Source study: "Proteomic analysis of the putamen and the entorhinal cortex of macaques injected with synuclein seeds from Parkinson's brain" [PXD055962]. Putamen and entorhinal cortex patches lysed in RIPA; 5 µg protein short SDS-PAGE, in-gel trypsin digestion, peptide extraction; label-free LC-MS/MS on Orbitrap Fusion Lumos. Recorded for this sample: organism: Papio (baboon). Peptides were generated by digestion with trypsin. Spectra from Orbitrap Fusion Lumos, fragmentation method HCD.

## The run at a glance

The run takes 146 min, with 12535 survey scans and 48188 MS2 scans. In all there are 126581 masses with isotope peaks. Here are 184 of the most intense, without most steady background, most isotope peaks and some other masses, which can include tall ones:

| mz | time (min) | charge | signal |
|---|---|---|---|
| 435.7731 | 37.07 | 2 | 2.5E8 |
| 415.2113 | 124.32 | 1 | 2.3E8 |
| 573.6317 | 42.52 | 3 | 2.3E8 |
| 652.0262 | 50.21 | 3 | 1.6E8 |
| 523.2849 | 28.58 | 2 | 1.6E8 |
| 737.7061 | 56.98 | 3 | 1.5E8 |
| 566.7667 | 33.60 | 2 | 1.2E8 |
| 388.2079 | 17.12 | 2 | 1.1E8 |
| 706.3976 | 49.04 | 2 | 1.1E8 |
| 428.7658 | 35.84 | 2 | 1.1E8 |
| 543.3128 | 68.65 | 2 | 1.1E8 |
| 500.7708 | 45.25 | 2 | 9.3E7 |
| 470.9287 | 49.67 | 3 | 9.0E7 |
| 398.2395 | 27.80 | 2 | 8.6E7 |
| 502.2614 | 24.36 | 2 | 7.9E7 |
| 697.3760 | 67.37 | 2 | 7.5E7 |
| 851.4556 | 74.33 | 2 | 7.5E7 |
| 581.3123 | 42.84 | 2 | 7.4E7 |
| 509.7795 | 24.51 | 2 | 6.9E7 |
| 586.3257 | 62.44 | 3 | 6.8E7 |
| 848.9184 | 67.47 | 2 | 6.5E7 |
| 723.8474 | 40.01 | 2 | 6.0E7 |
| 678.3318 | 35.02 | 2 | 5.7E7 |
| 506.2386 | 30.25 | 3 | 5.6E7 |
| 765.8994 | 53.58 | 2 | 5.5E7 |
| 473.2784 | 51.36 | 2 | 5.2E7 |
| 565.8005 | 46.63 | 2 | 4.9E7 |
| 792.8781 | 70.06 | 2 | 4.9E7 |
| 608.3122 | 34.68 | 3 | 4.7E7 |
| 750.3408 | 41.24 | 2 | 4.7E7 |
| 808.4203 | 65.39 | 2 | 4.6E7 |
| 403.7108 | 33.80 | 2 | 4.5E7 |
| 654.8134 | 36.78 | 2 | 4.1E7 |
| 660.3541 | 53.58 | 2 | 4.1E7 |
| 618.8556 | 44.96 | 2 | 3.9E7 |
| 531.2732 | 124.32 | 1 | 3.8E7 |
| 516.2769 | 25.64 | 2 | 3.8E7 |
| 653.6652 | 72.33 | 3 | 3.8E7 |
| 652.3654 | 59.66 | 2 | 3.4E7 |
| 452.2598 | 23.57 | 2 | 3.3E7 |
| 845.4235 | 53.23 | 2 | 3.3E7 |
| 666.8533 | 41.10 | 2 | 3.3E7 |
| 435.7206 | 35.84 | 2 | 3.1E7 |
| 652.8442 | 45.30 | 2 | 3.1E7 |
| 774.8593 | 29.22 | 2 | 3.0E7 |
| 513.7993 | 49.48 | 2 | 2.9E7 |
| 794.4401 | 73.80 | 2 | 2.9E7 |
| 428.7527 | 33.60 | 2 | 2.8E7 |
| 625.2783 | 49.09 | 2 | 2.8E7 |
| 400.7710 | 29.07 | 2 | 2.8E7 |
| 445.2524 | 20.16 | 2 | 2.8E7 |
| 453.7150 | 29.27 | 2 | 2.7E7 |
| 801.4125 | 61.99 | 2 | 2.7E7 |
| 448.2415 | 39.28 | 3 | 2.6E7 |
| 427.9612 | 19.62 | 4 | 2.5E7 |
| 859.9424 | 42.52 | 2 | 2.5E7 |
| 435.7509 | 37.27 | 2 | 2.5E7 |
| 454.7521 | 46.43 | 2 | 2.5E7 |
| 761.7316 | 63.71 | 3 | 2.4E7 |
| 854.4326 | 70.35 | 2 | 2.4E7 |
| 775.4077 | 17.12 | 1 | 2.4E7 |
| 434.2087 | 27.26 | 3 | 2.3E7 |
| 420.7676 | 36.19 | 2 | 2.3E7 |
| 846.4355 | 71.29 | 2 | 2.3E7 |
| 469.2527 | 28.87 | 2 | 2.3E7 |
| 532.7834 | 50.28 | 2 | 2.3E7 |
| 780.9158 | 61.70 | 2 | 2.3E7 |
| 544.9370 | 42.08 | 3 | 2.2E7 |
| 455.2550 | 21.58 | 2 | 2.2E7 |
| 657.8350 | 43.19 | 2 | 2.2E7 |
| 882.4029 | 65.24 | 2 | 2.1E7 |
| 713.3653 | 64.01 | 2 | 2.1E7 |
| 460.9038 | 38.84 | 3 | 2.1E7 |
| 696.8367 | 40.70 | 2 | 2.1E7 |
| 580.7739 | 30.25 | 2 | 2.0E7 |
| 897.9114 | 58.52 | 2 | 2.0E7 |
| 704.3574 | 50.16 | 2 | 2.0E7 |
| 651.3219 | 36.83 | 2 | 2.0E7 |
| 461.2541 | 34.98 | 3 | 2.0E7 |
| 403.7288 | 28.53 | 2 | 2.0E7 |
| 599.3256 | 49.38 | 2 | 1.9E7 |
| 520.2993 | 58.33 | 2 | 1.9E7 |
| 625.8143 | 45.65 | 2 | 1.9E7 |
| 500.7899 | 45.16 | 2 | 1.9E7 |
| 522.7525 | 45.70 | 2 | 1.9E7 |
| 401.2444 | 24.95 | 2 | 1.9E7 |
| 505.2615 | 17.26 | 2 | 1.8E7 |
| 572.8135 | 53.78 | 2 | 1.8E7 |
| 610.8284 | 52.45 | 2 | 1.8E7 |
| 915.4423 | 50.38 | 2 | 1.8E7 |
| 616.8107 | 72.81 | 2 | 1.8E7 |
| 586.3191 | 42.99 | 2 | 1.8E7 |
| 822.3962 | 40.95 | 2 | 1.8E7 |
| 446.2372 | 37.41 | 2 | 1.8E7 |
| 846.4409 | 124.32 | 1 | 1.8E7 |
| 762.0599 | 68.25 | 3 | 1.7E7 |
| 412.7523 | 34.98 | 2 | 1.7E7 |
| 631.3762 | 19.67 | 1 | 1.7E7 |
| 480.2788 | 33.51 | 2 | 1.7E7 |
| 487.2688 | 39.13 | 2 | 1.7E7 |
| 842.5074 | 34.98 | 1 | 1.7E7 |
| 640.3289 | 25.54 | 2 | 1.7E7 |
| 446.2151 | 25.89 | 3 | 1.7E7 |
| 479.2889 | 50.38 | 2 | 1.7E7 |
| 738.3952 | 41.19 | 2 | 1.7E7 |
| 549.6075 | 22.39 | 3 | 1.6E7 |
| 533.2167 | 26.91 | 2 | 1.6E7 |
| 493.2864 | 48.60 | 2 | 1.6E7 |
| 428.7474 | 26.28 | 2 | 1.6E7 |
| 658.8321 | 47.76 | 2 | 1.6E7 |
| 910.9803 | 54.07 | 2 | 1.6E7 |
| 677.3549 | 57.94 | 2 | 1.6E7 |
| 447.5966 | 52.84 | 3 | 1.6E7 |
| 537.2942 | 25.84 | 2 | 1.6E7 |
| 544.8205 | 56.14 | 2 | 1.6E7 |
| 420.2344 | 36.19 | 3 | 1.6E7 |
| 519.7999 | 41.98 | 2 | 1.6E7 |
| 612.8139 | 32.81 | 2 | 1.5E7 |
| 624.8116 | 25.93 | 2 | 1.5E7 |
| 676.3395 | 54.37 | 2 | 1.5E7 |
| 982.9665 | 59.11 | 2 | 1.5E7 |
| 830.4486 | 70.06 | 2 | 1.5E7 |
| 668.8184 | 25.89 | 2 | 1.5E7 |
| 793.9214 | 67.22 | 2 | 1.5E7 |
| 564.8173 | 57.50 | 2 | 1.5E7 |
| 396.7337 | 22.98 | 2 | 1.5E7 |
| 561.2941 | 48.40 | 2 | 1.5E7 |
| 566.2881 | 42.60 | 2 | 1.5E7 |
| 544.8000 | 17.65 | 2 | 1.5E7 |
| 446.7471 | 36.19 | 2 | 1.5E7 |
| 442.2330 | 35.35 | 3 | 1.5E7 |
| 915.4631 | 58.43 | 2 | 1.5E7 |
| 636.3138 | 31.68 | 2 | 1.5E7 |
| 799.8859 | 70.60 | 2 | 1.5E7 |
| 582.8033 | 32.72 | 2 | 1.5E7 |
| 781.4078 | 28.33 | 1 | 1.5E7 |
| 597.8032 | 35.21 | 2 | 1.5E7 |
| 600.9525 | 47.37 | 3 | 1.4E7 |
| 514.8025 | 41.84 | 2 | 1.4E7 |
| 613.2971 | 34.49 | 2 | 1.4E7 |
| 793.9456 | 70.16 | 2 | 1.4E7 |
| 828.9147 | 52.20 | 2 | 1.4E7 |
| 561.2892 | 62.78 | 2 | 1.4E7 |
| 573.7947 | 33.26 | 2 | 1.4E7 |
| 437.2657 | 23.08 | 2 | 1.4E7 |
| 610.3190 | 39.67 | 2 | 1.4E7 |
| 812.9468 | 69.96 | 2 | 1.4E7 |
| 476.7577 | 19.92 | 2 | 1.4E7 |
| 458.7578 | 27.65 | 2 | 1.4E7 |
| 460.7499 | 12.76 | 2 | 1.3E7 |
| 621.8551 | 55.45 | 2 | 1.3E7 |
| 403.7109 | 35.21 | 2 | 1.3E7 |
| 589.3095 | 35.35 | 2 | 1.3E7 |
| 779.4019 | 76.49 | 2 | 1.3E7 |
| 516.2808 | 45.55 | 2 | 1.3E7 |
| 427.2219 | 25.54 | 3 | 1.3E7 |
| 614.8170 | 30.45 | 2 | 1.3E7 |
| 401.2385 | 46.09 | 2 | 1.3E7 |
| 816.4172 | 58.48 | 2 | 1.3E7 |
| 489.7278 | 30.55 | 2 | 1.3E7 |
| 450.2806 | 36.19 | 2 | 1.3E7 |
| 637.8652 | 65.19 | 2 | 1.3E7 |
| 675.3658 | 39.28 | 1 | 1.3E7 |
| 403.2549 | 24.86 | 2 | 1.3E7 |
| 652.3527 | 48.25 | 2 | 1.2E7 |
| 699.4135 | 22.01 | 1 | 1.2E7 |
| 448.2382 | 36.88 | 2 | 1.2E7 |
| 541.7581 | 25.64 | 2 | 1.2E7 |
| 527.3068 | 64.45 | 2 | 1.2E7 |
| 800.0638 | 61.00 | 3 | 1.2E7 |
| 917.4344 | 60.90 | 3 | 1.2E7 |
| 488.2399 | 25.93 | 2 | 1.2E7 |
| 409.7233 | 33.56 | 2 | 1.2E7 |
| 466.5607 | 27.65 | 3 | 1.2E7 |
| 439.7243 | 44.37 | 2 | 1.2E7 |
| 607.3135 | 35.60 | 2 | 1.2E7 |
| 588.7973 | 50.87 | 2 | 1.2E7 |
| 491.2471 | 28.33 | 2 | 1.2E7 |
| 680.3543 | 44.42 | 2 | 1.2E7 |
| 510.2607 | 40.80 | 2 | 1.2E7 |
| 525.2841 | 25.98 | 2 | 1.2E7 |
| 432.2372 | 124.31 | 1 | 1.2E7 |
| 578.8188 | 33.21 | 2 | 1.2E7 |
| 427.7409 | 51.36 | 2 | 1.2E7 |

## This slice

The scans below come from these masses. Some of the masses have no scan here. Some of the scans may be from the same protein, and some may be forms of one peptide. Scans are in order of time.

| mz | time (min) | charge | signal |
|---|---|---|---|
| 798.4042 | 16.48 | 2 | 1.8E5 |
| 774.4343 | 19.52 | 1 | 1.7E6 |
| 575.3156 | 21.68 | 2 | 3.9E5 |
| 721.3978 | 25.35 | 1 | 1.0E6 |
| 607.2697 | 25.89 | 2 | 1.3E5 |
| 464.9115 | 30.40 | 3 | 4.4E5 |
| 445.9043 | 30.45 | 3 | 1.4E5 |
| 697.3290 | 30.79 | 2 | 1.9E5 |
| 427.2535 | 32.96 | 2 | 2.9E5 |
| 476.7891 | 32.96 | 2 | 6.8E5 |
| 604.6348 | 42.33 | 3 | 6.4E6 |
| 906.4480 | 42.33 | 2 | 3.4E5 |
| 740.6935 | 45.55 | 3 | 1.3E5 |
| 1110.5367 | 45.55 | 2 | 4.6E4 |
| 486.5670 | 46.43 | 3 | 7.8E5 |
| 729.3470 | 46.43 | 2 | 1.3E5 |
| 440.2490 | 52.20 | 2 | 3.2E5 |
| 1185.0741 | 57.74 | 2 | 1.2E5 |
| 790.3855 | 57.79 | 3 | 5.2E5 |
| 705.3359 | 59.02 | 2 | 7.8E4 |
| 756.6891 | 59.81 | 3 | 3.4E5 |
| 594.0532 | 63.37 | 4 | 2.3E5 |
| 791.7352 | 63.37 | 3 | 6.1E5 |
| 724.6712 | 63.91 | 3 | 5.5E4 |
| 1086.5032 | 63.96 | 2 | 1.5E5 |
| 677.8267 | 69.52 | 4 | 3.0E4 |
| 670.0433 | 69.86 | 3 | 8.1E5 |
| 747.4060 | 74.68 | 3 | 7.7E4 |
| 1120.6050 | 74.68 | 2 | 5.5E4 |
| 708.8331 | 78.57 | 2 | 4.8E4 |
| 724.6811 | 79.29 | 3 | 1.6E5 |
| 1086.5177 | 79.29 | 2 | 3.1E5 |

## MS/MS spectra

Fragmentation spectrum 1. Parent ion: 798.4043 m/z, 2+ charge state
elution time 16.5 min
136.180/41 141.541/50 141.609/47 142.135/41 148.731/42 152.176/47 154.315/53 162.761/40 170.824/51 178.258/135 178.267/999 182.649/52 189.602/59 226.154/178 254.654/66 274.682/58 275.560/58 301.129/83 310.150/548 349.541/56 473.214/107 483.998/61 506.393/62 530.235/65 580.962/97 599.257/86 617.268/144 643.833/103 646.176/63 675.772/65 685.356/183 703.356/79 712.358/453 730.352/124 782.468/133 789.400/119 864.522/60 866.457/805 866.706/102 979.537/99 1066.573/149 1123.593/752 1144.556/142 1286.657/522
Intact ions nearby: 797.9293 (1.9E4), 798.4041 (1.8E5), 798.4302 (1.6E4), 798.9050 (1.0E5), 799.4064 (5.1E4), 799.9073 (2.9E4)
Matched peaks: y7 = 866.46 | y8 +L = 979.54 | y9 +S = 1066.57 | y10 +G = 1123.59 | y11 +Y = 1286.66 | y11++ = 643.83 | y12++ +H = 712.36 | b3 +TAH = 310.15 | b4 +Y = 473.21 | b5 +G = 530.24 | b6 +S = 617.27 | b7 +L = 730.35 | y12-H2O++ = 703.36 | b6-H2O = 599.26 | precursor-H2O++ = 789.40 | HY internal = 301.13
Proposed sequence: TAHYGSLPQK[Carbamidomethyl]SHGR
How sure: 0.20
Lower-ranked matches: TAHYGSLPQKSH[Carbamidomethyl]GR [0.20]
The fragments leave the site open.

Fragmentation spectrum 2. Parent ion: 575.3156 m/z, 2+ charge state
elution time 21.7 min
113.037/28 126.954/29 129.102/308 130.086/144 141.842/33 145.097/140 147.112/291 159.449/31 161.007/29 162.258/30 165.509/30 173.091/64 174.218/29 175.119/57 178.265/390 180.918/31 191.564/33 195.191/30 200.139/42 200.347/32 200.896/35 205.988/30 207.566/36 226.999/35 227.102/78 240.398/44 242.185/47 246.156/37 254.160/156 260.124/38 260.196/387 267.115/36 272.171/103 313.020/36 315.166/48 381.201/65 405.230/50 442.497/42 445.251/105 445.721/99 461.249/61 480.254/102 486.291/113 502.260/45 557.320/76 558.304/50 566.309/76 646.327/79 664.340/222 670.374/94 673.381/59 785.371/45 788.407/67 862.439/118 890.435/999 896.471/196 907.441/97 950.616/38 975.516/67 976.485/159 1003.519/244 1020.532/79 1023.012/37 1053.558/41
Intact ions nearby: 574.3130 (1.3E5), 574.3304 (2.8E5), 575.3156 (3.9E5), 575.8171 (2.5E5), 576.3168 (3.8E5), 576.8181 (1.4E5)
Matched peaks: y1 +K = 147.11 | y2 +I = 260.20 | y4 +PE = 486.29 | y6 +PS = 670.37 | y8 +PE = 896.47 | b2 +PR = 254.16 | b4 +PE = 480.25 | b6 +PS = 664.34 | b7++ +P = 381.20 | b8 +E = 890.44 | b8++ = 445.72 | b9 +I = 1003.52 | b9++ = 502.26 | y1-H2O = 129.10 | y1-NH3 = 130.09 | y2-H2O = 242.19 | b6-H2O = 646.33 | a8 = 862.44 | precursor-H2O++ = 566.31 | PE internal = 227.10
Proposed sequence: PRPEPSPEIK
How sure: 0.99

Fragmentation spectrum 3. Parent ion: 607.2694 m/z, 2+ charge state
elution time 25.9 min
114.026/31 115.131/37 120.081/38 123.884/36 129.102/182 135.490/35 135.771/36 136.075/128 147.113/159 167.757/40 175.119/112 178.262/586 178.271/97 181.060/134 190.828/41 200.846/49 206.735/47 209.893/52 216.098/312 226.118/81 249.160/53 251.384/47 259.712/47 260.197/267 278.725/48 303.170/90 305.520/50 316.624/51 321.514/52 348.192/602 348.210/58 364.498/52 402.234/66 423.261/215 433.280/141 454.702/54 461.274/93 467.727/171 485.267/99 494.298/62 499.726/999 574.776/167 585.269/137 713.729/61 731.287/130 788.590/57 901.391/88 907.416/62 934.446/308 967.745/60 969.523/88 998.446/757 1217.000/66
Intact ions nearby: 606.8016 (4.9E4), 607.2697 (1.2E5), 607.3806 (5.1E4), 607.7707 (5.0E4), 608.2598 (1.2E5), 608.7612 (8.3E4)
Matched peaks: y1 +K = 147.11 | y5 = 731.29 | y7 +GL = 901.39 | y8 +P = 998.45 | y8++ = 499.73 | b2 +SQ = 216.10 | y1-H2O = 129.10 | y8-CH4SO = 934.45 | y8-CH4SO++ = 467.73 | immonium Y = 136.08
Proposed sequence: SQPGLC[Carbamidomethyl]NM[Oxidation]YK
How sure: 0.90

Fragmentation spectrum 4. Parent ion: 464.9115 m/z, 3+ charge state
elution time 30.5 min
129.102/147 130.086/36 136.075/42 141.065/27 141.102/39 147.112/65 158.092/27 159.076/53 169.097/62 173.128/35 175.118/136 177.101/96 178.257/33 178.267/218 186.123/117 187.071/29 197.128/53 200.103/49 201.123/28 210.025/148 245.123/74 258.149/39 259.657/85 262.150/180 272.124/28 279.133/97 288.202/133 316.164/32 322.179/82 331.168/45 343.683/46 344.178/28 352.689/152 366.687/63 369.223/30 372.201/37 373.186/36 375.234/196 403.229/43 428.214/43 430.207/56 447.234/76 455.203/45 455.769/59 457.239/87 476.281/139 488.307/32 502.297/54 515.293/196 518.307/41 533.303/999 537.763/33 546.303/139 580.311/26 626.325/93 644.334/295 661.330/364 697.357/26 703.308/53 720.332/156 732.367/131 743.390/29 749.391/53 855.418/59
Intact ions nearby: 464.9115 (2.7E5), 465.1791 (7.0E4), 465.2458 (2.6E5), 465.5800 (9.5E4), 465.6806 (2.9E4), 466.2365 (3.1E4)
Matched peaks: y1 +R = 175.12 | y2 +S = 262.15 | y3 +L = 375.23 | y4 +T = 476.28 | y5 +G = 533.30 | b4 = 447.23 | b5 +V = 546.30 | b6 +D = 661.33 | b6++ = 331.17 | b7 +A = 732.37 | b7++ = 366.69 | y1-NH3 = 158.09 | y2-NH3 = 245.12 | y5-H2O = 515.29 | y5-H2O++ = 258.15 | y6-NH3 = 644.33 | y6-H2O++ = 322.18 | b3-H2O = 372.20 | b3-NH3 = 373.19 | b4-NH3 = 430.21 | a5 = 518.31 | GT-H2O internal = 141.07 | GT internal = 159.08 | LS-CO internal = 173.13 | KG internal = 186.12 | DA internal = 187.07 | AQ internal = 200.10 | LS internal = 201.12 | GVD internal = 272.12
Proposed sequence: [Carbamidomethyl]-GFKGVDAQGTLSR
How sure: 0.45
Lower-ranked matches: GFK[Carbamidomethyl]GVDAQGTLSR [0.30]
The fragments leave the site open.

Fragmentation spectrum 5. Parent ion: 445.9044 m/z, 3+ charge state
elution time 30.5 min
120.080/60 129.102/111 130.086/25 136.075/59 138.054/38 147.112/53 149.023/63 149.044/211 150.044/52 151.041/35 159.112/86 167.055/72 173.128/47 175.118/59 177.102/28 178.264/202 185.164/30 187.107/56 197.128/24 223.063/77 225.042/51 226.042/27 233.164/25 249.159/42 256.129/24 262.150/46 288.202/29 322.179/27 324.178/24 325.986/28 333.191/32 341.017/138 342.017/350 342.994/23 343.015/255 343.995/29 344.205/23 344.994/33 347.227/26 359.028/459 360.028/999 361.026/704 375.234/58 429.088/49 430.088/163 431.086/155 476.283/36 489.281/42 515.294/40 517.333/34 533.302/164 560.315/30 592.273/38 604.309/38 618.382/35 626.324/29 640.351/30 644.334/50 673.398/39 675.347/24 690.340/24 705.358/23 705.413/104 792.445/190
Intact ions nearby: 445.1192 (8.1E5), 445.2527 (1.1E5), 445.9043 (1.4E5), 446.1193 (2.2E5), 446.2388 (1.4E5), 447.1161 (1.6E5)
Matched peaks: y1 +R = 175.12 | y2 +S = 262.15 | y3 +L = 375.23 | y4 +T = 476.28 | y5 +G = 533.30 | b3 +GFK = 333.19 | b5 +GV = 489.28 | b6 +D = 604.31 | b7 +A = 675.35 | y5-H2O = 515.29 | y6-NH3 = 644.33 | y6-H2O++ = 322.18 | a2 = 177.10 | immonium F = 120.08
Proposed sequence: GFKGVDAQGTLSR
How sure: 0.90
Another precursor seems to contribute: VSSTGLSLK (2+), giving y1 = 147.11 | b2 = 187.11 | y3 = 347.23 | y5 = 517.33 | y6 = 618.38 | y7 = 705.41 | y8 = 792.45

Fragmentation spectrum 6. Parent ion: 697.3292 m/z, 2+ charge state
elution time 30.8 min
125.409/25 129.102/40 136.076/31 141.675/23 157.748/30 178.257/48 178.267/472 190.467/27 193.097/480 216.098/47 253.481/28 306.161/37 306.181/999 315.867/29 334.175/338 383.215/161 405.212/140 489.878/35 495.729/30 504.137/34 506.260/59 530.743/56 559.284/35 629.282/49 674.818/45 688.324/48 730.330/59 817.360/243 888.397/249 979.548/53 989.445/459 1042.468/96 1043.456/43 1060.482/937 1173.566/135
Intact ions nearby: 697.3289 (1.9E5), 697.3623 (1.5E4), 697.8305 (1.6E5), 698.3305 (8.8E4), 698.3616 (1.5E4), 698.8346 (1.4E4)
Matched peaks: y3 +HAR = 383.22 | y5 +MD = 629.28 | y6 +T = 730.33 | y7 +S = 817.36 | y8 +A = 888.40 | y9 +T = 989.45 | y10 +A = 1060.48 | y10++ = 530.74 | y11 +L = 1173.57 | b2 +[Carbamidomethyl]-YL = 334.18 | b3 +A = 405.21 | b4 +T = 506.26 | y10-H2O = 1042.47 | y10-NH3 = 1043.46 | b5-H2O = 559.28 | a1 = 193.10 | a2 = 306.18 | precursor-H2O++ = 688.32 | immonium Y = 136.08
Proposed sequence: [Carbamidomethyl]-YLATASTMDHAR
How sure: 0.80

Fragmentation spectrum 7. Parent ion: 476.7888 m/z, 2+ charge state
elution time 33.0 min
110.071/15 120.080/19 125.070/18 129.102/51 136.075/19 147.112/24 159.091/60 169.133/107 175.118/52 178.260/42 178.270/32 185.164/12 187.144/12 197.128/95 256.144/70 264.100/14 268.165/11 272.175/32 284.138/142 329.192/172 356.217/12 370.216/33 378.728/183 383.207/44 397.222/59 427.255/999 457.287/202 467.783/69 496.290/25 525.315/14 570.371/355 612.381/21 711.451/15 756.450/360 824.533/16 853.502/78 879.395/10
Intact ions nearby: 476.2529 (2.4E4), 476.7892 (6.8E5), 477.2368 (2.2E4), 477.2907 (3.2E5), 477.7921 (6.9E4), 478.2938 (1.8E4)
Matched peaks: y1 +R = 175.12 | y3 +PG = 329.19 | y4 +K = 457.29 | y5 +L = 570.37 | y6 +W = 756.45 | y6++ = 378.73 | y7 +P = 853.50 | y7++ = 427.26 | b2 +VP = 197.13 | b3 +W = 383.21 | b4 +L = 496.29 | y6-NH3++ = 370.22 | a2 = 169.13 | precursor-H2O++ = 467.78 | PW-CO internal = 256.14 | PW internal = 284.14 | PWL internal = 397.22 | PWLK internal = 525.32 | immonium W = 159.09
Proposed sequence: VPWLKPGR
How sure: 0.99

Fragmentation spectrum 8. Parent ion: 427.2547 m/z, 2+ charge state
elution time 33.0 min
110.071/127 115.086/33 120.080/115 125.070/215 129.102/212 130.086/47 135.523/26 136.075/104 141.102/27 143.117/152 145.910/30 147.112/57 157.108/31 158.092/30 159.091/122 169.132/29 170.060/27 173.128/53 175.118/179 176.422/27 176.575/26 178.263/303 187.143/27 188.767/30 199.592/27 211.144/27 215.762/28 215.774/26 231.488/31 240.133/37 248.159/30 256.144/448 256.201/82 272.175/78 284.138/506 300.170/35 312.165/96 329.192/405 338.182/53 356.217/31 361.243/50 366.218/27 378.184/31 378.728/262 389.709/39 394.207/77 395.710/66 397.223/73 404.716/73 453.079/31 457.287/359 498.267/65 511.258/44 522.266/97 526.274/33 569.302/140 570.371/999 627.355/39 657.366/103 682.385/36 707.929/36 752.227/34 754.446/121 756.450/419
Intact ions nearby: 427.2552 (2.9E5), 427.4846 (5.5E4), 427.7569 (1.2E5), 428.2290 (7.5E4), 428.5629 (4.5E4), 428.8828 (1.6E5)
Compared with scan 7, the neutral mass is about 99.07 Da lighter. The two peak together, so the shorter may have broken off the longer in the ion source. Recurring here: scan 7's y1, y3, y4, y5, y6 and y6++. Shifted by that mass: scan 7's b3 to 284.14 (b2 here), b4 to 397.22 (b3 here).
Matched peaks: y1 +R = 175.12 | y3 +PG = 329.19 | y4 +K = 457.29 | y5 +L = 570.37 | y6 +W = 756.45 | y6++ = 378.73 | b2 +PW = 284.14 | b3 +L = 397.22 | y1-H2O = 157.11 | y1-NH3 = 158.09 | y3-NH3 = 312.17 | a2 = 256.14 | WL-CO internal = 272.18 | WL internal = 300.17 | immonium W = 159.09
Proposed sequence: PWLKPGR
How sure: 0.98

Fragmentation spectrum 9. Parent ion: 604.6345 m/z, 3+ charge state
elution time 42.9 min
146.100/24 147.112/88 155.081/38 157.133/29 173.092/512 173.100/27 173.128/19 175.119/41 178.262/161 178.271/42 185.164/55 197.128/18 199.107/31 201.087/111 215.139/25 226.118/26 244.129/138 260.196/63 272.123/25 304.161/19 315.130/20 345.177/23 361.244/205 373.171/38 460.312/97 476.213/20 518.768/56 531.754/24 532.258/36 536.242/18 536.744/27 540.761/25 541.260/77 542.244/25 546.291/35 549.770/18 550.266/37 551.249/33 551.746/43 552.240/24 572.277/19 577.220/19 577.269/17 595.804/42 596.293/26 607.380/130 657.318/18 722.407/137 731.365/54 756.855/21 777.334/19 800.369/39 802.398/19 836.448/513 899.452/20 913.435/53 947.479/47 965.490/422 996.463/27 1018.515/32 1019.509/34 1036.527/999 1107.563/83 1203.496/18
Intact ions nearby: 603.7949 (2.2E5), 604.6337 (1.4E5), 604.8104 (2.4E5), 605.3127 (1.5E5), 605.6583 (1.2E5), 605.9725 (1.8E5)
Matched peaks: y1 +R = 175.12 | y2 +E = 304.16 | y4 +EI = 546.29 | y6 +GQ = 731.37 | y7 +A = 802.40 | y8 +P = 899.45 | y14++ = 800.37 | b8 = 913.44 | b10++ +PA = 541.26 | y5-NH3 = 657.32 | y9-H2O = 996.46 | b10-H2O++ = 532.26 | a2 = 185.16
Proposed sequence: IVYGHLDDPAGQEIER
How sure: 0.90
Another precursor seems to contribute: TAAENDFVTLK (2+), giving y1 = 147.11 | b2 = 173.09 | b3 = 244.13 | y2 = 260.20 | y3 = 361.24 | b4 = 373.17 | y4 = 460.31 | y5 = 607.38 | y6 = 722.41 | y7 = 836.45 | y8 = 965.49 | y9 = 1036.53 | y10 = 1107.56

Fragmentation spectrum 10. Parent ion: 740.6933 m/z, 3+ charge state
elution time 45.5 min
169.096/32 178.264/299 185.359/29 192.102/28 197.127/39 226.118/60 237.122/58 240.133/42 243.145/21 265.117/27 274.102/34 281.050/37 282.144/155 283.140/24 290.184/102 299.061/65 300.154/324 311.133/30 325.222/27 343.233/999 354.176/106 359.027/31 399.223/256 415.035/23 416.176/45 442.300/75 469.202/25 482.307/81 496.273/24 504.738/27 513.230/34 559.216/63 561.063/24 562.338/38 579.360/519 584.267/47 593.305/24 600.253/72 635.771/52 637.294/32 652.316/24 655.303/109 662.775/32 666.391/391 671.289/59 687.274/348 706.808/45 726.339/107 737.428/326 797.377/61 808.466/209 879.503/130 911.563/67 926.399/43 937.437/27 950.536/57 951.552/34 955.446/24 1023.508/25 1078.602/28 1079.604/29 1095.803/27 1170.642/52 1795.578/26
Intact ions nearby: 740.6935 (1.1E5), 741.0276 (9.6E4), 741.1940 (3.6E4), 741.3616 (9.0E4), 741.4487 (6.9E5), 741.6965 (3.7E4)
Matched peaks: y4 = 482.31 | y5 +P = 579.36 | y5++ = 290.18 | y6 +S = 666.39 | y7 +A = 737.43 | y8 +A = 808.47 | y9 +A = 879.50 | y10 +A = 950.54 | y12 +GA = 1078.60 | b5 = 559.22 | b6 +Q = 687.27 | b9 +PAA = 926.40 | y5-NH3 = 562.34 | PAA internal = 240.13 | SEG internal = 274.10 | SPP internal = 282.14 | PQQ internal = 354.18 | DPQQ internal = 469.20 | PAASEG internal = 513.23 | PQQPAA internal = 593.31 | y12 isotope = 1079.60
Proposed sequence: MSDPQQPAASEGAAAAASPPPLR
How sure: 0.99

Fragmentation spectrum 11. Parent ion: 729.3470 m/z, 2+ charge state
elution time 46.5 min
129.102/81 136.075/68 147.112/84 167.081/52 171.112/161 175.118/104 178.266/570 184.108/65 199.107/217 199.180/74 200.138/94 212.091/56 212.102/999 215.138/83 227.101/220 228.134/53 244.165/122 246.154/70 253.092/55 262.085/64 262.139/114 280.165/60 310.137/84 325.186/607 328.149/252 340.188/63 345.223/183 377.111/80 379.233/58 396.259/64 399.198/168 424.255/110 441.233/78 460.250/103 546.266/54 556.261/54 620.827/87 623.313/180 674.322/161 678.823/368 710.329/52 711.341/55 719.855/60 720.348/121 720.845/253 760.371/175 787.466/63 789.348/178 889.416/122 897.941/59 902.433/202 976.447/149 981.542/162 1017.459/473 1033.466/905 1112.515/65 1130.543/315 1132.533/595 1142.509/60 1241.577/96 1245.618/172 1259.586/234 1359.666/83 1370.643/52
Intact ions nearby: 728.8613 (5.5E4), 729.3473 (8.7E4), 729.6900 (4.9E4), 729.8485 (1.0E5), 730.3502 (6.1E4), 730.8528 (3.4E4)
Matched peaks: y1 +K = 147.11 | y2 +D = 262.14 | y3 +H = 399.20 | y4 +F = 546.27 | y5 +Q = 674.32 | y6 +D = 789.35 | y7 +L = 902.43 | y8 +D = 1017.46 | y9 +L = 1130.54 | y10 +E = 1259.59 | y11++ +P = 678.82 | b2 +TP = 199.11 | b3 +E = 328.15 | b4 +L = 441.23 | b5 +D = 556.26 | y1-H2O = 129.10 | y10-H2O = 1241.58 | b3-H2O = 310.14 | a2 = 171.11 | precursor-H2O++ = 720.35 | PEL internal = 340.19
Proposed sequence: TPELDLDQFHDK
How sure: 0.99

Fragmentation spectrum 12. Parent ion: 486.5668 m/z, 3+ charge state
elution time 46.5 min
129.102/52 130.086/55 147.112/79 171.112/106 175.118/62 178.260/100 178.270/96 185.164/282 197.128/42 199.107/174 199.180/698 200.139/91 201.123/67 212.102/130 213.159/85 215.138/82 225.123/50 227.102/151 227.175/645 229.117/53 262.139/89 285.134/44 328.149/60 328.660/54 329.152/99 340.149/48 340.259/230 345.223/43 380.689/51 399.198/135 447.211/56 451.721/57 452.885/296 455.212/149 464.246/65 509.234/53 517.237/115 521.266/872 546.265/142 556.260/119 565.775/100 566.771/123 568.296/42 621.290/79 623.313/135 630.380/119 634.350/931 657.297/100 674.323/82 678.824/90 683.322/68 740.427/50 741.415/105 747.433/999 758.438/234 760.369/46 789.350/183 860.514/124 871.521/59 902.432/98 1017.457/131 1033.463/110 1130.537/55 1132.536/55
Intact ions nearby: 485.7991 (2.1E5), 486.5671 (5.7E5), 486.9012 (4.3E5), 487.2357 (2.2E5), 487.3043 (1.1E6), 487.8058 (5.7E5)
The same neutral mass as scan 11, in a different charge state and at about the same time. The peaks in common include that scan's y3, y4, y5, y6, y7, y8, y9 and y11++.
Matched peaks: y1 +K = 147.11 | y2 +D = 262.14 | y3 +H = 399.20 | y4 +F = 546.27 | y5 +Q = 674.32 | y6 +D = 789.35 | y7 +L = 902.43 | y7++ = 451.72 | y8 +D = 1017.46 | y8++ = 509.23 | y9 +L = 1130.54 | y9++ = 565.78 | y11++ +PE = 678.82 | y11+++ = 452.89 | b2 +TP = 199.11 | b3 +E = 328.15 | b5 +LD = 556.26 | y1-H2O = 129.10 | y1-NH3 = 130.09 | y5-NH3 = 657.30 | y5-H2O++ = 328.66 | y5-NH3++ = 329.15 | y10-H2O++ = 621.29 | a2 = 171.11 | PELD internal = 455.21 | PELDL internal = 568.30 | PELDLD internal = 683.32
Proposed sequence: TPELDLDQFHDK
How sure: 0.99
Another precursor seems to contribute: LLIIGTTSR (2+), giving y1 = 175.12 | b2 = 227.18 | b3 = 340.26 | y4 = 464.25 | y5 = 521.27 | y6 = 634.35 | y7 = 747.43 | y8 = 860.51

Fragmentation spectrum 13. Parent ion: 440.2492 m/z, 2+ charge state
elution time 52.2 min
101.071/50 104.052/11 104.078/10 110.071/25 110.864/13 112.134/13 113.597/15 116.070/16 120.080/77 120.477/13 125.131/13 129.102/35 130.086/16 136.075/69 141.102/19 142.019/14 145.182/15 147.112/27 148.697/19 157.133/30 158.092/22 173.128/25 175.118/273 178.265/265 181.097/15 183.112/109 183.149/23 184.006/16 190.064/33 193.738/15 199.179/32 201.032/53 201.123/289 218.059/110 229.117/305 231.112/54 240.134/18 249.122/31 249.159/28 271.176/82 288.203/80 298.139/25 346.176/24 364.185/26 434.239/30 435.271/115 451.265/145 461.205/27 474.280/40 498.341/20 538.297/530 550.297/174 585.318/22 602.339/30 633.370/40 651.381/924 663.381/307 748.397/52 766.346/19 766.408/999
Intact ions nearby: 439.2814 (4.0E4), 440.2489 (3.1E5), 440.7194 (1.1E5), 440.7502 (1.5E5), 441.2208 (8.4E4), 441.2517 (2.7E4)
Matched peaks: y1 +R = 175.12 | y2 +L = 288.20 | y3 +Y = 451.27 | y4 +S = 538.30 | y5 +L = 651.38 | y6 +D = 766.41 | b2 +ID = 229.12 | y1-NH3 = 158.09 | y2-NH3 = 271.18 | y3-NH3 = 434.24 | y5-H2O = 633.37 | y6-H2O = 748.40 | a2 = 201.12 | LSY-H2O internal = 346.18 | LSY internal = 364.19 | immonium Y = 136.08
Proposed sequence: IDLSYLR
How sure: 0.99

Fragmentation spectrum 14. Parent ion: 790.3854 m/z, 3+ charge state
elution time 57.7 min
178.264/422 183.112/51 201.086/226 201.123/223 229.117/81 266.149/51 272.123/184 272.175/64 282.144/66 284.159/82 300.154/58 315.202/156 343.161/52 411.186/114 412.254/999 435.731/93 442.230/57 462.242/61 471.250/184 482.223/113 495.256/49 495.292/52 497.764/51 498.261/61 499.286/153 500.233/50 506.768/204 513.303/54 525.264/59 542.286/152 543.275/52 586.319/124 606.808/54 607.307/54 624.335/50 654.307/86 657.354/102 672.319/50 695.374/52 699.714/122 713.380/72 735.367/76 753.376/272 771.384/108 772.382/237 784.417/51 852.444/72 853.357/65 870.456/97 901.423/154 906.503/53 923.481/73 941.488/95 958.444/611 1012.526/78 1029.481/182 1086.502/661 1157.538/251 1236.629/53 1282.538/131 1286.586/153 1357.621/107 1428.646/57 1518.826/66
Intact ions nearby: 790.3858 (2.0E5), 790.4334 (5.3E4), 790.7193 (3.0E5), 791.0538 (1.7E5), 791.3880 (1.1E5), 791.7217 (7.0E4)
Matched peaks: y3 +PAK = 315.20 | y4 +P = 412.25 | y5 +S = 499.29 | y6 +S = 586.32 | y7 +A = 657.35 | y8 +D = 772.38 | y9 +E = 901.42 | y10 +G = 958.44 | y11 +A = 1029.48 | y12 +G = 1086.50 | y13 +A = 1157.54 | y14 +E = 1286.59 | y15 +A = 1357.62 | y16 +A = 1428.65 | b2 +EV = 229.12 | b3 +A = 300.15 | b5 +EA = 500.23 | b7 +AT = 672.32 | b8 +V = 771.38 | b9 +V = 870.46 | b10 +A = 941.49 | b11 +A = 1012.53 | b3-H2O = 282.14 | b4-H2O = 411.19 | b5-H2O = 482.22 | b7-H2O = 654.31 | b8-H2O = 753.38 | b9-H2O = 852.44 | b10-H2O = 923.48 | a2 = 201.12 | AE internal = 201.09 | PPA internal = 266.15 | AEA internal = 272.12 | AEAA internal = 343.16
Proposed sequence: EVAEAATVVAAAEAGAGEDASSPPAK
How sure: 0.99

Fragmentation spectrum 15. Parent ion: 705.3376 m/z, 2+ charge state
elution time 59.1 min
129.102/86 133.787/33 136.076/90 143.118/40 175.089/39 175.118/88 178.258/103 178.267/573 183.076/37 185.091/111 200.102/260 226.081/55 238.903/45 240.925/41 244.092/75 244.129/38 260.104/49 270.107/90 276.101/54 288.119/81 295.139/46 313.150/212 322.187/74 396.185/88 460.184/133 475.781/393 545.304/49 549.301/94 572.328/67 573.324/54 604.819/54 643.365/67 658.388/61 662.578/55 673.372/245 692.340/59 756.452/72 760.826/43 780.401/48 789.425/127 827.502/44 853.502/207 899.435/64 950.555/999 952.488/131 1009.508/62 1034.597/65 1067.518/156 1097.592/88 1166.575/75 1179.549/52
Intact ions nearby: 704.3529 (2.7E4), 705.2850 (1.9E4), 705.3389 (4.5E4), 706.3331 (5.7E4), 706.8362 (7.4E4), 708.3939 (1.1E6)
Matched peaks: y1 +R = 175.12 | y4 +QEL = 545.30 | y5 +I = 658.39 | y6 +M = 789.43 | y7 +Y = 952.49 | y8 +D = 1067.52 | y9 +V = 1166.58 | b2 +EN = 244.09 | b2-H2O = 226.08 | immonium Y = 136.08
Proposed sequence: ENVDYMIQELR
How sure: 0.99

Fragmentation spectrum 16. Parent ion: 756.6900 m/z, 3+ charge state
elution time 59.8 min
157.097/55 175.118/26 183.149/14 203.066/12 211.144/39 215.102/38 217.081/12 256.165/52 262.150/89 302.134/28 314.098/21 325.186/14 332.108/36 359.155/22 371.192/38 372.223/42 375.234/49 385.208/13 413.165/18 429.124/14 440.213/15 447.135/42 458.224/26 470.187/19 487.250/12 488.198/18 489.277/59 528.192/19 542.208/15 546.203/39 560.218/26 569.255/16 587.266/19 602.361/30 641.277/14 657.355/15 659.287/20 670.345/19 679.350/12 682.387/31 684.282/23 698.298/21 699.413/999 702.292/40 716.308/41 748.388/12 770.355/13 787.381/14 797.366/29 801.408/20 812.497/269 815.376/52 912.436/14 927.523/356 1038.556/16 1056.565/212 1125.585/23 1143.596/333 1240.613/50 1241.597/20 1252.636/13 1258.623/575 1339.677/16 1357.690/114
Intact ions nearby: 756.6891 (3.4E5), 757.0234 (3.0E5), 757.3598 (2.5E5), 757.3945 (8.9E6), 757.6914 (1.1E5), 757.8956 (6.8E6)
Matched peaks: y4 = 372.22 | y5 +D = 487.25 | y8 +TNV = 801.41 | y9-NH3 = 912.44
Proposed sequence: WFKN[Deamidated]GNELSDFQTNVDPAGK
How sure: 0.45
Lower-ranked matches: WFKNGN[Deamidated]ELSDFQTNVDPAGK [0.10]

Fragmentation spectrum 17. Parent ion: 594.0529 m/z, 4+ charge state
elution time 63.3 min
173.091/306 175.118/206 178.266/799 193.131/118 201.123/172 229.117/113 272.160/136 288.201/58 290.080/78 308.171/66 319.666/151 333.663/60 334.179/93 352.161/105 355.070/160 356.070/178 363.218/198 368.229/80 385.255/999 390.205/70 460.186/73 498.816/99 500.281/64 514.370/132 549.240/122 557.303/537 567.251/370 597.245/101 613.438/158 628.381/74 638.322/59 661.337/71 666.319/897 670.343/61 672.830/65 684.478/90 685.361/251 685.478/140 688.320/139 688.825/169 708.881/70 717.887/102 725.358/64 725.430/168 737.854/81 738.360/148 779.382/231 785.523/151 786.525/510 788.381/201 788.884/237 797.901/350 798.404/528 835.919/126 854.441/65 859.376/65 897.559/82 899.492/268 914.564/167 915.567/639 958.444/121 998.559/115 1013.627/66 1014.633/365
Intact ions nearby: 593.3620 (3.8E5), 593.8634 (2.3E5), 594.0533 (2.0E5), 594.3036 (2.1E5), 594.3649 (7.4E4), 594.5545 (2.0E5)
Matched peaks: y1 +R = 175.12 | y2 +L = 288.20 | y3 +P = 385.26 | y3++ = 193.13 | y4 +D = 500.28 | y5 +G = 557.30 | y6 +Q = 685.36 | y8 +TL = 899.49 | y9 +V = 998.56 | y13++ = 717.89 | y14++ +C[Carbamidomethyl] = 797.90 | y15++ +I = 854.44 | b3 +DVH = 352.16 | b5 +SQ = 567.25 | b6 +V = 666.32 | b6++ = 333.66 | b7++ +I = 390.21 | b12++ = 688.32 | b13++ +V = 737.85 | b14++ +T = 788.38 | y3-NH3 = 368.23 | y6-H2O++ = 334.18 | y13-H2O++ = 708.88 | b5-H2O = 549.24 | b14-H2O++ = 779.38 | b15-H2O++ = 835.92 | a6 = 638.32 | VT internal = 201.12 | EV internal = 229.12 | C[Carbamidomethyl]E internal = 290.08 | VAH internal = 308.17 | C[Carbamidomethyl]EVA internal = 460.19 | b12++ isotope = 688.83 | b14++ isotope = 788.88 | y14++ isotope = 798.40
Proposed sequence: DVHSQVIC[Carbamidomethyl]EVAHVTLQGDPLR
How sure: 0.99

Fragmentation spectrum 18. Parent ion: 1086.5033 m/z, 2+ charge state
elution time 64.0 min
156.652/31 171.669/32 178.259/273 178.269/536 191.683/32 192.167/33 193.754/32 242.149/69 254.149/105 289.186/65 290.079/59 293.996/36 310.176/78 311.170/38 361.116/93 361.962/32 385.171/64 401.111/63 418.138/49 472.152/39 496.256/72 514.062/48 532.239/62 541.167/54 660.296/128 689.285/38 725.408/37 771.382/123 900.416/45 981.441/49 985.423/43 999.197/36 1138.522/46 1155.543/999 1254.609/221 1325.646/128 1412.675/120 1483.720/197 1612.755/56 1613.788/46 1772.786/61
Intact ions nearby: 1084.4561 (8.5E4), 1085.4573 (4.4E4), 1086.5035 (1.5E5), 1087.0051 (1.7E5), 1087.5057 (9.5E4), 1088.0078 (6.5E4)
Matched peaks: y2 +YK = 310.18 | y3 +W = 496.26 | y5 +FQ = 771.38 | y6 +E = 900.42 | y9 +PSA = 1155.54 | y10 +V = 1254.61 | y11 +A = 1325.65 | y12 +S = 1412.68 | y13 +A = 1483.72 | y14 +E = 1612.76 | y15 +C[Carbamidomethyl] = 1772.79 | b6 = 689.29 | y9-NH3 = 1138.52 | b3-H2O = 254.15 | LQ internal = 242.15 | C[Carbamidomethyl]E internal = 290.08 | C[Carbamidomethyl]EA internal = 361.12 | PSAE internal = 385.17 | QC[Carbamidomethyl]E internal = 418.14 | PSAEF internal = 532.24 | PSAEFQ internal = 660.30
Proposed sequence: GTLQC[Carbamidomethyl]EASAVPSAEFQWYK
How sure: 0.99

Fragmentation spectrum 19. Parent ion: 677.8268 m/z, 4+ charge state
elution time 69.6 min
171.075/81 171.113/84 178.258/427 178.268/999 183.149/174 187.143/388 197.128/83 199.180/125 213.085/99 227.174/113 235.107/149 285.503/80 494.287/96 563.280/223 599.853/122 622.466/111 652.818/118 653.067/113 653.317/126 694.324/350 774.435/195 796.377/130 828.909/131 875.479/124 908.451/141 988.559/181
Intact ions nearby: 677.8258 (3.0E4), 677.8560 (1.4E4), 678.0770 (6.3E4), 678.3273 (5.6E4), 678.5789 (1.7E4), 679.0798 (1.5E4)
Matched peaks: y5 = 563.28 | y6 +M = 694.32 | y8 +TI = 908.45 | a2 = 171.11
Proposed sequence: TPELDLDQFHDKTPYTIMFGPDK
How sure: 0.60

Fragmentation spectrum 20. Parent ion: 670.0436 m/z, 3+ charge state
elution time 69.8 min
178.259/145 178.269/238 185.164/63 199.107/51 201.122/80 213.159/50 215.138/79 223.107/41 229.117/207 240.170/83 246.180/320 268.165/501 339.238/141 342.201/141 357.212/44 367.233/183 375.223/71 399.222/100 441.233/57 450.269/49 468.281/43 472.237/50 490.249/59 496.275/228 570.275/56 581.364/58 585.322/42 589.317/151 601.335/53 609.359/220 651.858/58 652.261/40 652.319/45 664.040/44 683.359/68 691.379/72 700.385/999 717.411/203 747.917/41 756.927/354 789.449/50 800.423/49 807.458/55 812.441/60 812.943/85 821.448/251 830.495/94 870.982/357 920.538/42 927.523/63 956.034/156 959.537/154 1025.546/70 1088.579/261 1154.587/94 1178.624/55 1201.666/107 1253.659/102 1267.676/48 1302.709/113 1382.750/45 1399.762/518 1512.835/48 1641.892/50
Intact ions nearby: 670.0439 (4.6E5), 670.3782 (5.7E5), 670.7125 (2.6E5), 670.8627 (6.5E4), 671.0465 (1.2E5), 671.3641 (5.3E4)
Matched peaks: y2 +VK = 246.18 | y3 +E = 375.22 | y4 +D = 490.25 | y5 +V = 589.32 | y6 +K = 717.41 | y7 +L = 830.50 | y8 +E = 959.54 | y9 +E = 1088.58 | y10 +L = 1201.67 | y10++ = 601.34 | y11 +T = 1302.71 | y11++ = 651.86 | y12 +P = 1399.76 | y12++ = 700.39 | y13 +L = 1512.84 | y13++ = 756.93 | y14 +E = 1641.89 | y14++ = 821.45 | y15++ +V = 870.98 | y16++ +I = 927.52 | y17++ +G = 956.03 | b3 +PGI = 268.17 | b4 +V = 367.23 | b5 +E = 496.28 | b6 +L = 609.36 | b8 +PT = 807.46 | b9 +L = 920.54 | b11 +EE = 1178.62 | y3-H2O = 357.21 | y4-H2O = 472.24 | y12-H2O++ = 691.38 | y13-H2O++ = 747.92 | y14-H2O++ = 812.44 | b8-H2O = 789.45 | a3 = 240.17 | a4 = 339.24 | a5 = 468.28 | a6 = 581.36 | precursor-H2O+++ = 664.04 | IV-CO internal = 185.16 | PT internal = 199.11 | VE-CO internal = 201.12 | IV internal = 213.16 | TL internal = 215.14 | VE internal = 229.12 | IVE internal = 342.20 | GIVE internal = 399.22 | ELPT internal = 441.23 | PTLEE internal = 570.28 | PTLEEL internal = 683.36 | y14-H2O++ isotope = 812.94
Proposed sequence: PGIVELPTLEELKVDEVK
How sure: 0.99

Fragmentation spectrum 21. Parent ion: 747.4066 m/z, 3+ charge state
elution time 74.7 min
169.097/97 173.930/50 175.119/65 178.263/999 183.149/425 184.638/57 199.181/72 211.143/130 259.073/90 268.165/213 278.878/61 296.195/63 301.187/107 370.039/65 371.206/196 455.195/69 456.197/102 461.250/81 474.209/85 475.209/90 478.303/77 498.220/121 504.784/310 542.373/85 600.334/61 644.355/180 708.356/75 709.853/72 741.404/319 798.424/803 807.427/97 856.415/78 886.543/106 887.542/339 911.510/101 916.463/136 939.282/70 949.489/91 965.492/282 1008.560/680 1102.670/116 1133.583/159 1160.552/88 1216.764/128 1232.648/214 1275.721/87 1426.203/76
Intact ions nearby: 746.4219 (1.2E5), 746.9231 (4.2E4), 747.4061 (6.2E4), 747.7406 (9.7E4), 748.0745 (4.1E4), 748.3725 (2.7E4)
Matched peaks: y1 +R = 175.12 | y6 = 644.36 | y7 +P = 741.40 | y7++ = 371.21 | y8 +G = 798.42 | y9 +I = 911.51 | y10 +P = 1008.56 | y10++ = 504.78 | y13 +PAV = 1275.72 | b10 = 965.49 | b12 +PA = 1133.58 | b13 +V = 1232.65 | PA internal = 169.10 | PI-CO internal = 183.15 | PI internal = 211.14 | VPA internal = 268.17 | PIVPA internal = 478.30 | PSPTD internal = 498.22
Proposed sequence: ASPSPTDPIVPAVPIGPPPAGFR
How sure: 0.90

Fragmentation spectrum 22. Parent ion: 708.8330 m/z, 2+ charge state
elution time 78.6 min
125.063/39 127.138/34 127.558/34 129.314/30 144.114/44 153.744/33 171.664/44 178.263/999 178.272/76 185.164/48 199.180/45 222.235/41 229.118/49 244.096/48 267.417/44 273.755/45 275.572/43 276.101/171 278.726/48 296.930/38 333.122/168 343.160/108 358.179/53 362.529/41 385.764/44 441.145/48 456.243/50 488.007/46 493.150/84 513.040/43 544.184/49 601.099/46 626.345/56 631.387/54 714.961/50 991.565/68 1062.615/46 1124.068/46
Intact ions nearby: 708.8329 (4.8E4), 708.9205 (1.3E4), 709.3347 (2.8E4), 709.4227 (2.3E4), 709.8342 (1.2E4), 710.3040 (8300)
Matched peaks: y2 +PC[Carbamidomethyl] = 276.10 | y3 +G = 333.12 | y4 +C[Carbamidomethyl] = 493.15 | b2 +DL = 229.12 | b4 +GG = 343.16 | b5 +I = 456.24
Proposed sequence: DLGGIVLANAC[Carbamidomethyl]GPC[Carbamidomethyl]
How sure: 0.90

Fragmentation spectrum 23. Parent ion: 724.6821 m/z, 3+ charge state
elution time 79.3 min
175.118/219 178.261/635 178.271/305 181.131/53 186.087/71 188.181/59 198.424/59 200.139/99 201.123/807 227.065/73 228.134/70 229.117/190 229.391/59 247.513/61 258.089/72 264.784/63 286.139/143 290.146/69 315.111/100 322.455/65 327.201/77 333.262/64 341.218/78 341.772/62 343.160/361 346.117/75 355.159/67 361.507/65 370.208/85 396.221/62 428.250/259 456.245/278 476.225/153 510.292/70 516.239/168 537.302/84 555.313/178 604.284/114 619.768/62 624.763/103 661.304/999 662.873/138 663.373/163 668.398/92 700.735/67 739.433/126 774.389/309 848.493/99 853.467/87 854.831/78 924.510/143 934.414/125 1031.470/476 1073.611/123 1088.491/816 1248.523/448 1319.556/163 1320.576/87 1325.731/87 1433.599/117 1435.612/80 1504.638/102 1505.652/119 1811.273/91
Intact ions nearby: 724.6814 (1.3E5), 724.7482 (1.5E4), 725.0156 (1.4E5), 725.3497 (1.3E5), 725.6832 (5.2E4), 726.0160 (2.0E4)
Against scan 22, the neutral mass is about 755.37 Da heavier. Recurring here: scan 22's b2, b4 and b5. Shifted by that mass: that scan's y2 to 1031.47 (y8 here), y3 to 1088.49 (y9 here), y4 to 1248.52 (y10 here).
Matched peaks: y1 +R = 175.12 | y2 +D = 290.15 | y3 +W = 476.23 | y4 +Q = 604.28 | y5 +G = 661.30 | y6 +I = 774.39 | y7 +C[Carbamidomethyl] = 934.41 | y8 +P = 1031.47 | y8++ = 516.24 | y9 +G = 1088.49 | y10 +C[Carbamidomethyl] = 1248.52 | y10++ = 624.76 | y11 +A = 1319.56 | y12 +N = 1433.60 | y13 +A = 1504.64 | b2 +DL = 229.12 | b3 +G = 286.14 | b4 +G = 343.16 | b5 +I = 456.25 | b6 +V = 555.31 | b7 +L = 668.40 | b8 +A = 739.43 | b9 +N = 853.47 | b10 +A = 924.51 | b6-H2O = 537.30 | a2 = 201.12 | a5 = 428.25 | AN internal = 186.09 | LGG internal = 228.13 | PC[Carbamidomethyl] internal = 258.09 | C[Carbamidomethyl]GP internal = 315.11 | GGIV internal = 327.20 | LGGI internal = 341.22 | NAC[Carbamidomethyl] internal = 346.12 | LANA internal = 370.21 | y13 isotope = 1505.65
Proposed sequence: DLGGIVLANAC[Carbamidomethyl]GPC[Carbamidomethyl]IGQWDR
How sure: 0.99

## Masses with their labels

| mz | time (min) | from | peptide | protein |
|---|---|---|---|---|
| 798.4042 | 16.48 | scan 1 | TAHYGSLPQK[Carbamidomethyl]SHGR (only a guess) | MBP, if the peptide is right |
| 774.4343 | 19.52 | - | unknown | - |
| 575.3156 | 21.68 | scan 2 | PRPEPSPEIK | NDUFA8 |
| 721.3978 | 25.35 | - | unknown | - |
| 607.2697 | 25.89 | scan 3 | SQPGLC[Carbamidomethyl]NM[Oxidation]YK | MBP |
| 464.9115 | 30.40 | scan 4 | [Carbamidomethyl]-GFKGVDAQGTLSR (only a guess) | MBP, if the peptide is right |
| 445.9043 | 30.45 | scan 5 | GFKGVDAQGTLSR | MBP |
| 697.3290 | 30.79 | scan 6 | [Carbamidomethyl]-YLATASTMDHAR (uncertain) | MBP, if the peptide is right |
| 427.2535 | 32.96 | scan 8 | PWLKPGR | MBP |
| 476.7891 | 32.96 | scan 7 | VPWLKPGR | MBP |
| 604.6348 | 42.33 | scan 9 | IVYGHLDDPAGQEIER | ACO2 |
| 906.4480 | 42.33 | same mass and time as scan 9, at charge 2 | IVYGHLDDPAGQEIER | ACO2 |
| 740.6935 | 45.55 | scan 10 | MSDPQQPAASEGAAAAASPPPLR | VAT1 |
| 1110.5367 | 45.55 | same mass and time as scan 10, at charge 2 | MSDPQQPAASEGAAAAASPPPLR | VAT1 |
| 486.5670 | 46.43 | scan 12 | TPELDLDQFHDK | CANX |
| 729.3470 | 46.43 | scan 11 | TPELDLDQFHDK | CANX |
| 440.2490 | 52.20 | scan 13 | IDLSYLR | NIT1 |
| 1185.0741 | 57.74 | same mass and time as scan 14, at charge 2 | EVAEAATVVAAAEAGAGEDASSPPAK | VAT1 |
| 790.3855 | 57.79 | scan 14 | EVAEAATVVAAAEAGAGEDASSPPAK | VAT1 |
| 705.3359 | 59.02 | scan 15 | ENVDYMIQELR | VPS45 |
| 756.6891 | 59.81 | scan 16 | WFKN[Deamidated]GNELSDFQTNVDPAGK (only a guess) | Ig-like domain-containing protein (A0A8I5N554), if the peptide is right |
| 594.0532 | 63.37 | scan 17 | DVHSQVIC[Carbamidomethyl]EVAHVTLQGDPLR | Ig-like domain-containing protein (A0A8I5N554) |
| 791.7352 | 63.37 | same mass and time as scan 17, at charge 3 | DVHSQVIC[Carbamidomethyl]EVAHVTLQGDPLR | Ig-like domain-containing protein (A0A8I5N554) |
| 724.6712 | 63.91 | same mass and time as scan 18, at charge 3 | GTLQC[Carbamidomethyl]EASAVPSAEFQWYK | NTM |
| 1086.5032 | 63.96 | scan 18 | GTLQC[Carbamidomethyl]EASAVPSAEFQWYK | NTM |
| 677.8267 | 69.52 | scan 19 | TPELDLDQFHDKTPYTIMFGPDK (uncertain) | CANX, if the peptide is right |
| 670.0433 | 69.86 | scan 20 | PGIVELPTLEELKVDEVK | NDUFA8 |
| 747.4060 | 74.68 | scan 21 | ASPSPTDPIVPAVPIGPPPAGFR | Pyruvate carboxylase (A0A8J8YQ21) |
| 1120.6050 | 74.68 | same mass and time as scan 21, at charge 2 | ASPSPTDPIVPAVPIGPPPAGFR | Pyruvate carboxylase (A0A8J8YQ21) |
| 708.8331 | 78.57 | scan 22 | DLGGIVLANAC[Carbamidomethyl]GPC[Carbamidomethyl] | ACO2 |
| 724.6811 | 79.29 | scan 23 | DLGGIVLANAC[Carbamidomethyl]GPC[Carbamidomethyl]IGQWDR | ACO2 |
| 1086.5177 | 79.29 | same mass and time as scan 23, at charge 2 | DLGGIVLANAC[Carbamidomethyl]GPC[Carbamidomethyl]IGQWDR | ACO2 |

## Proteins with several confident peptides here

- Scans 2 and 20: 2 peptides of NADH dehydrogenase [ubiquinone] 1 alpha subcomplex subunit 8 (NDUFA8, A0A8I5NVG5, Papio anubis). These scans cover residues 2-19 and 146-155 of its 172 residues.
- Scans 3, 5, 7 and 8: 4 peptides of Myelin basic protein (MBP, A0A8I5NVH2, Papio anubis). These scans cover residues 206-213, 222-231 and 313-325 of its 343 residues. Scans 1, 4 and 6 may belong here too.
- Scans 9, 22 and 23: 3 peptides of Aconitate hydratase, mitochondrial (ACO2, A0A096NKA9, Papio anubis). These scans cover residues 115-130 and 484-503 of its 826 residues.
- Scans 10 and 14: 2 peptides of Synaptic vesicle membrane protein VAT-1 homolog (VAT1, A0A096P5X1, Papio anubis). These scans cover residues 6-31 and 35-57 of its 401 residues.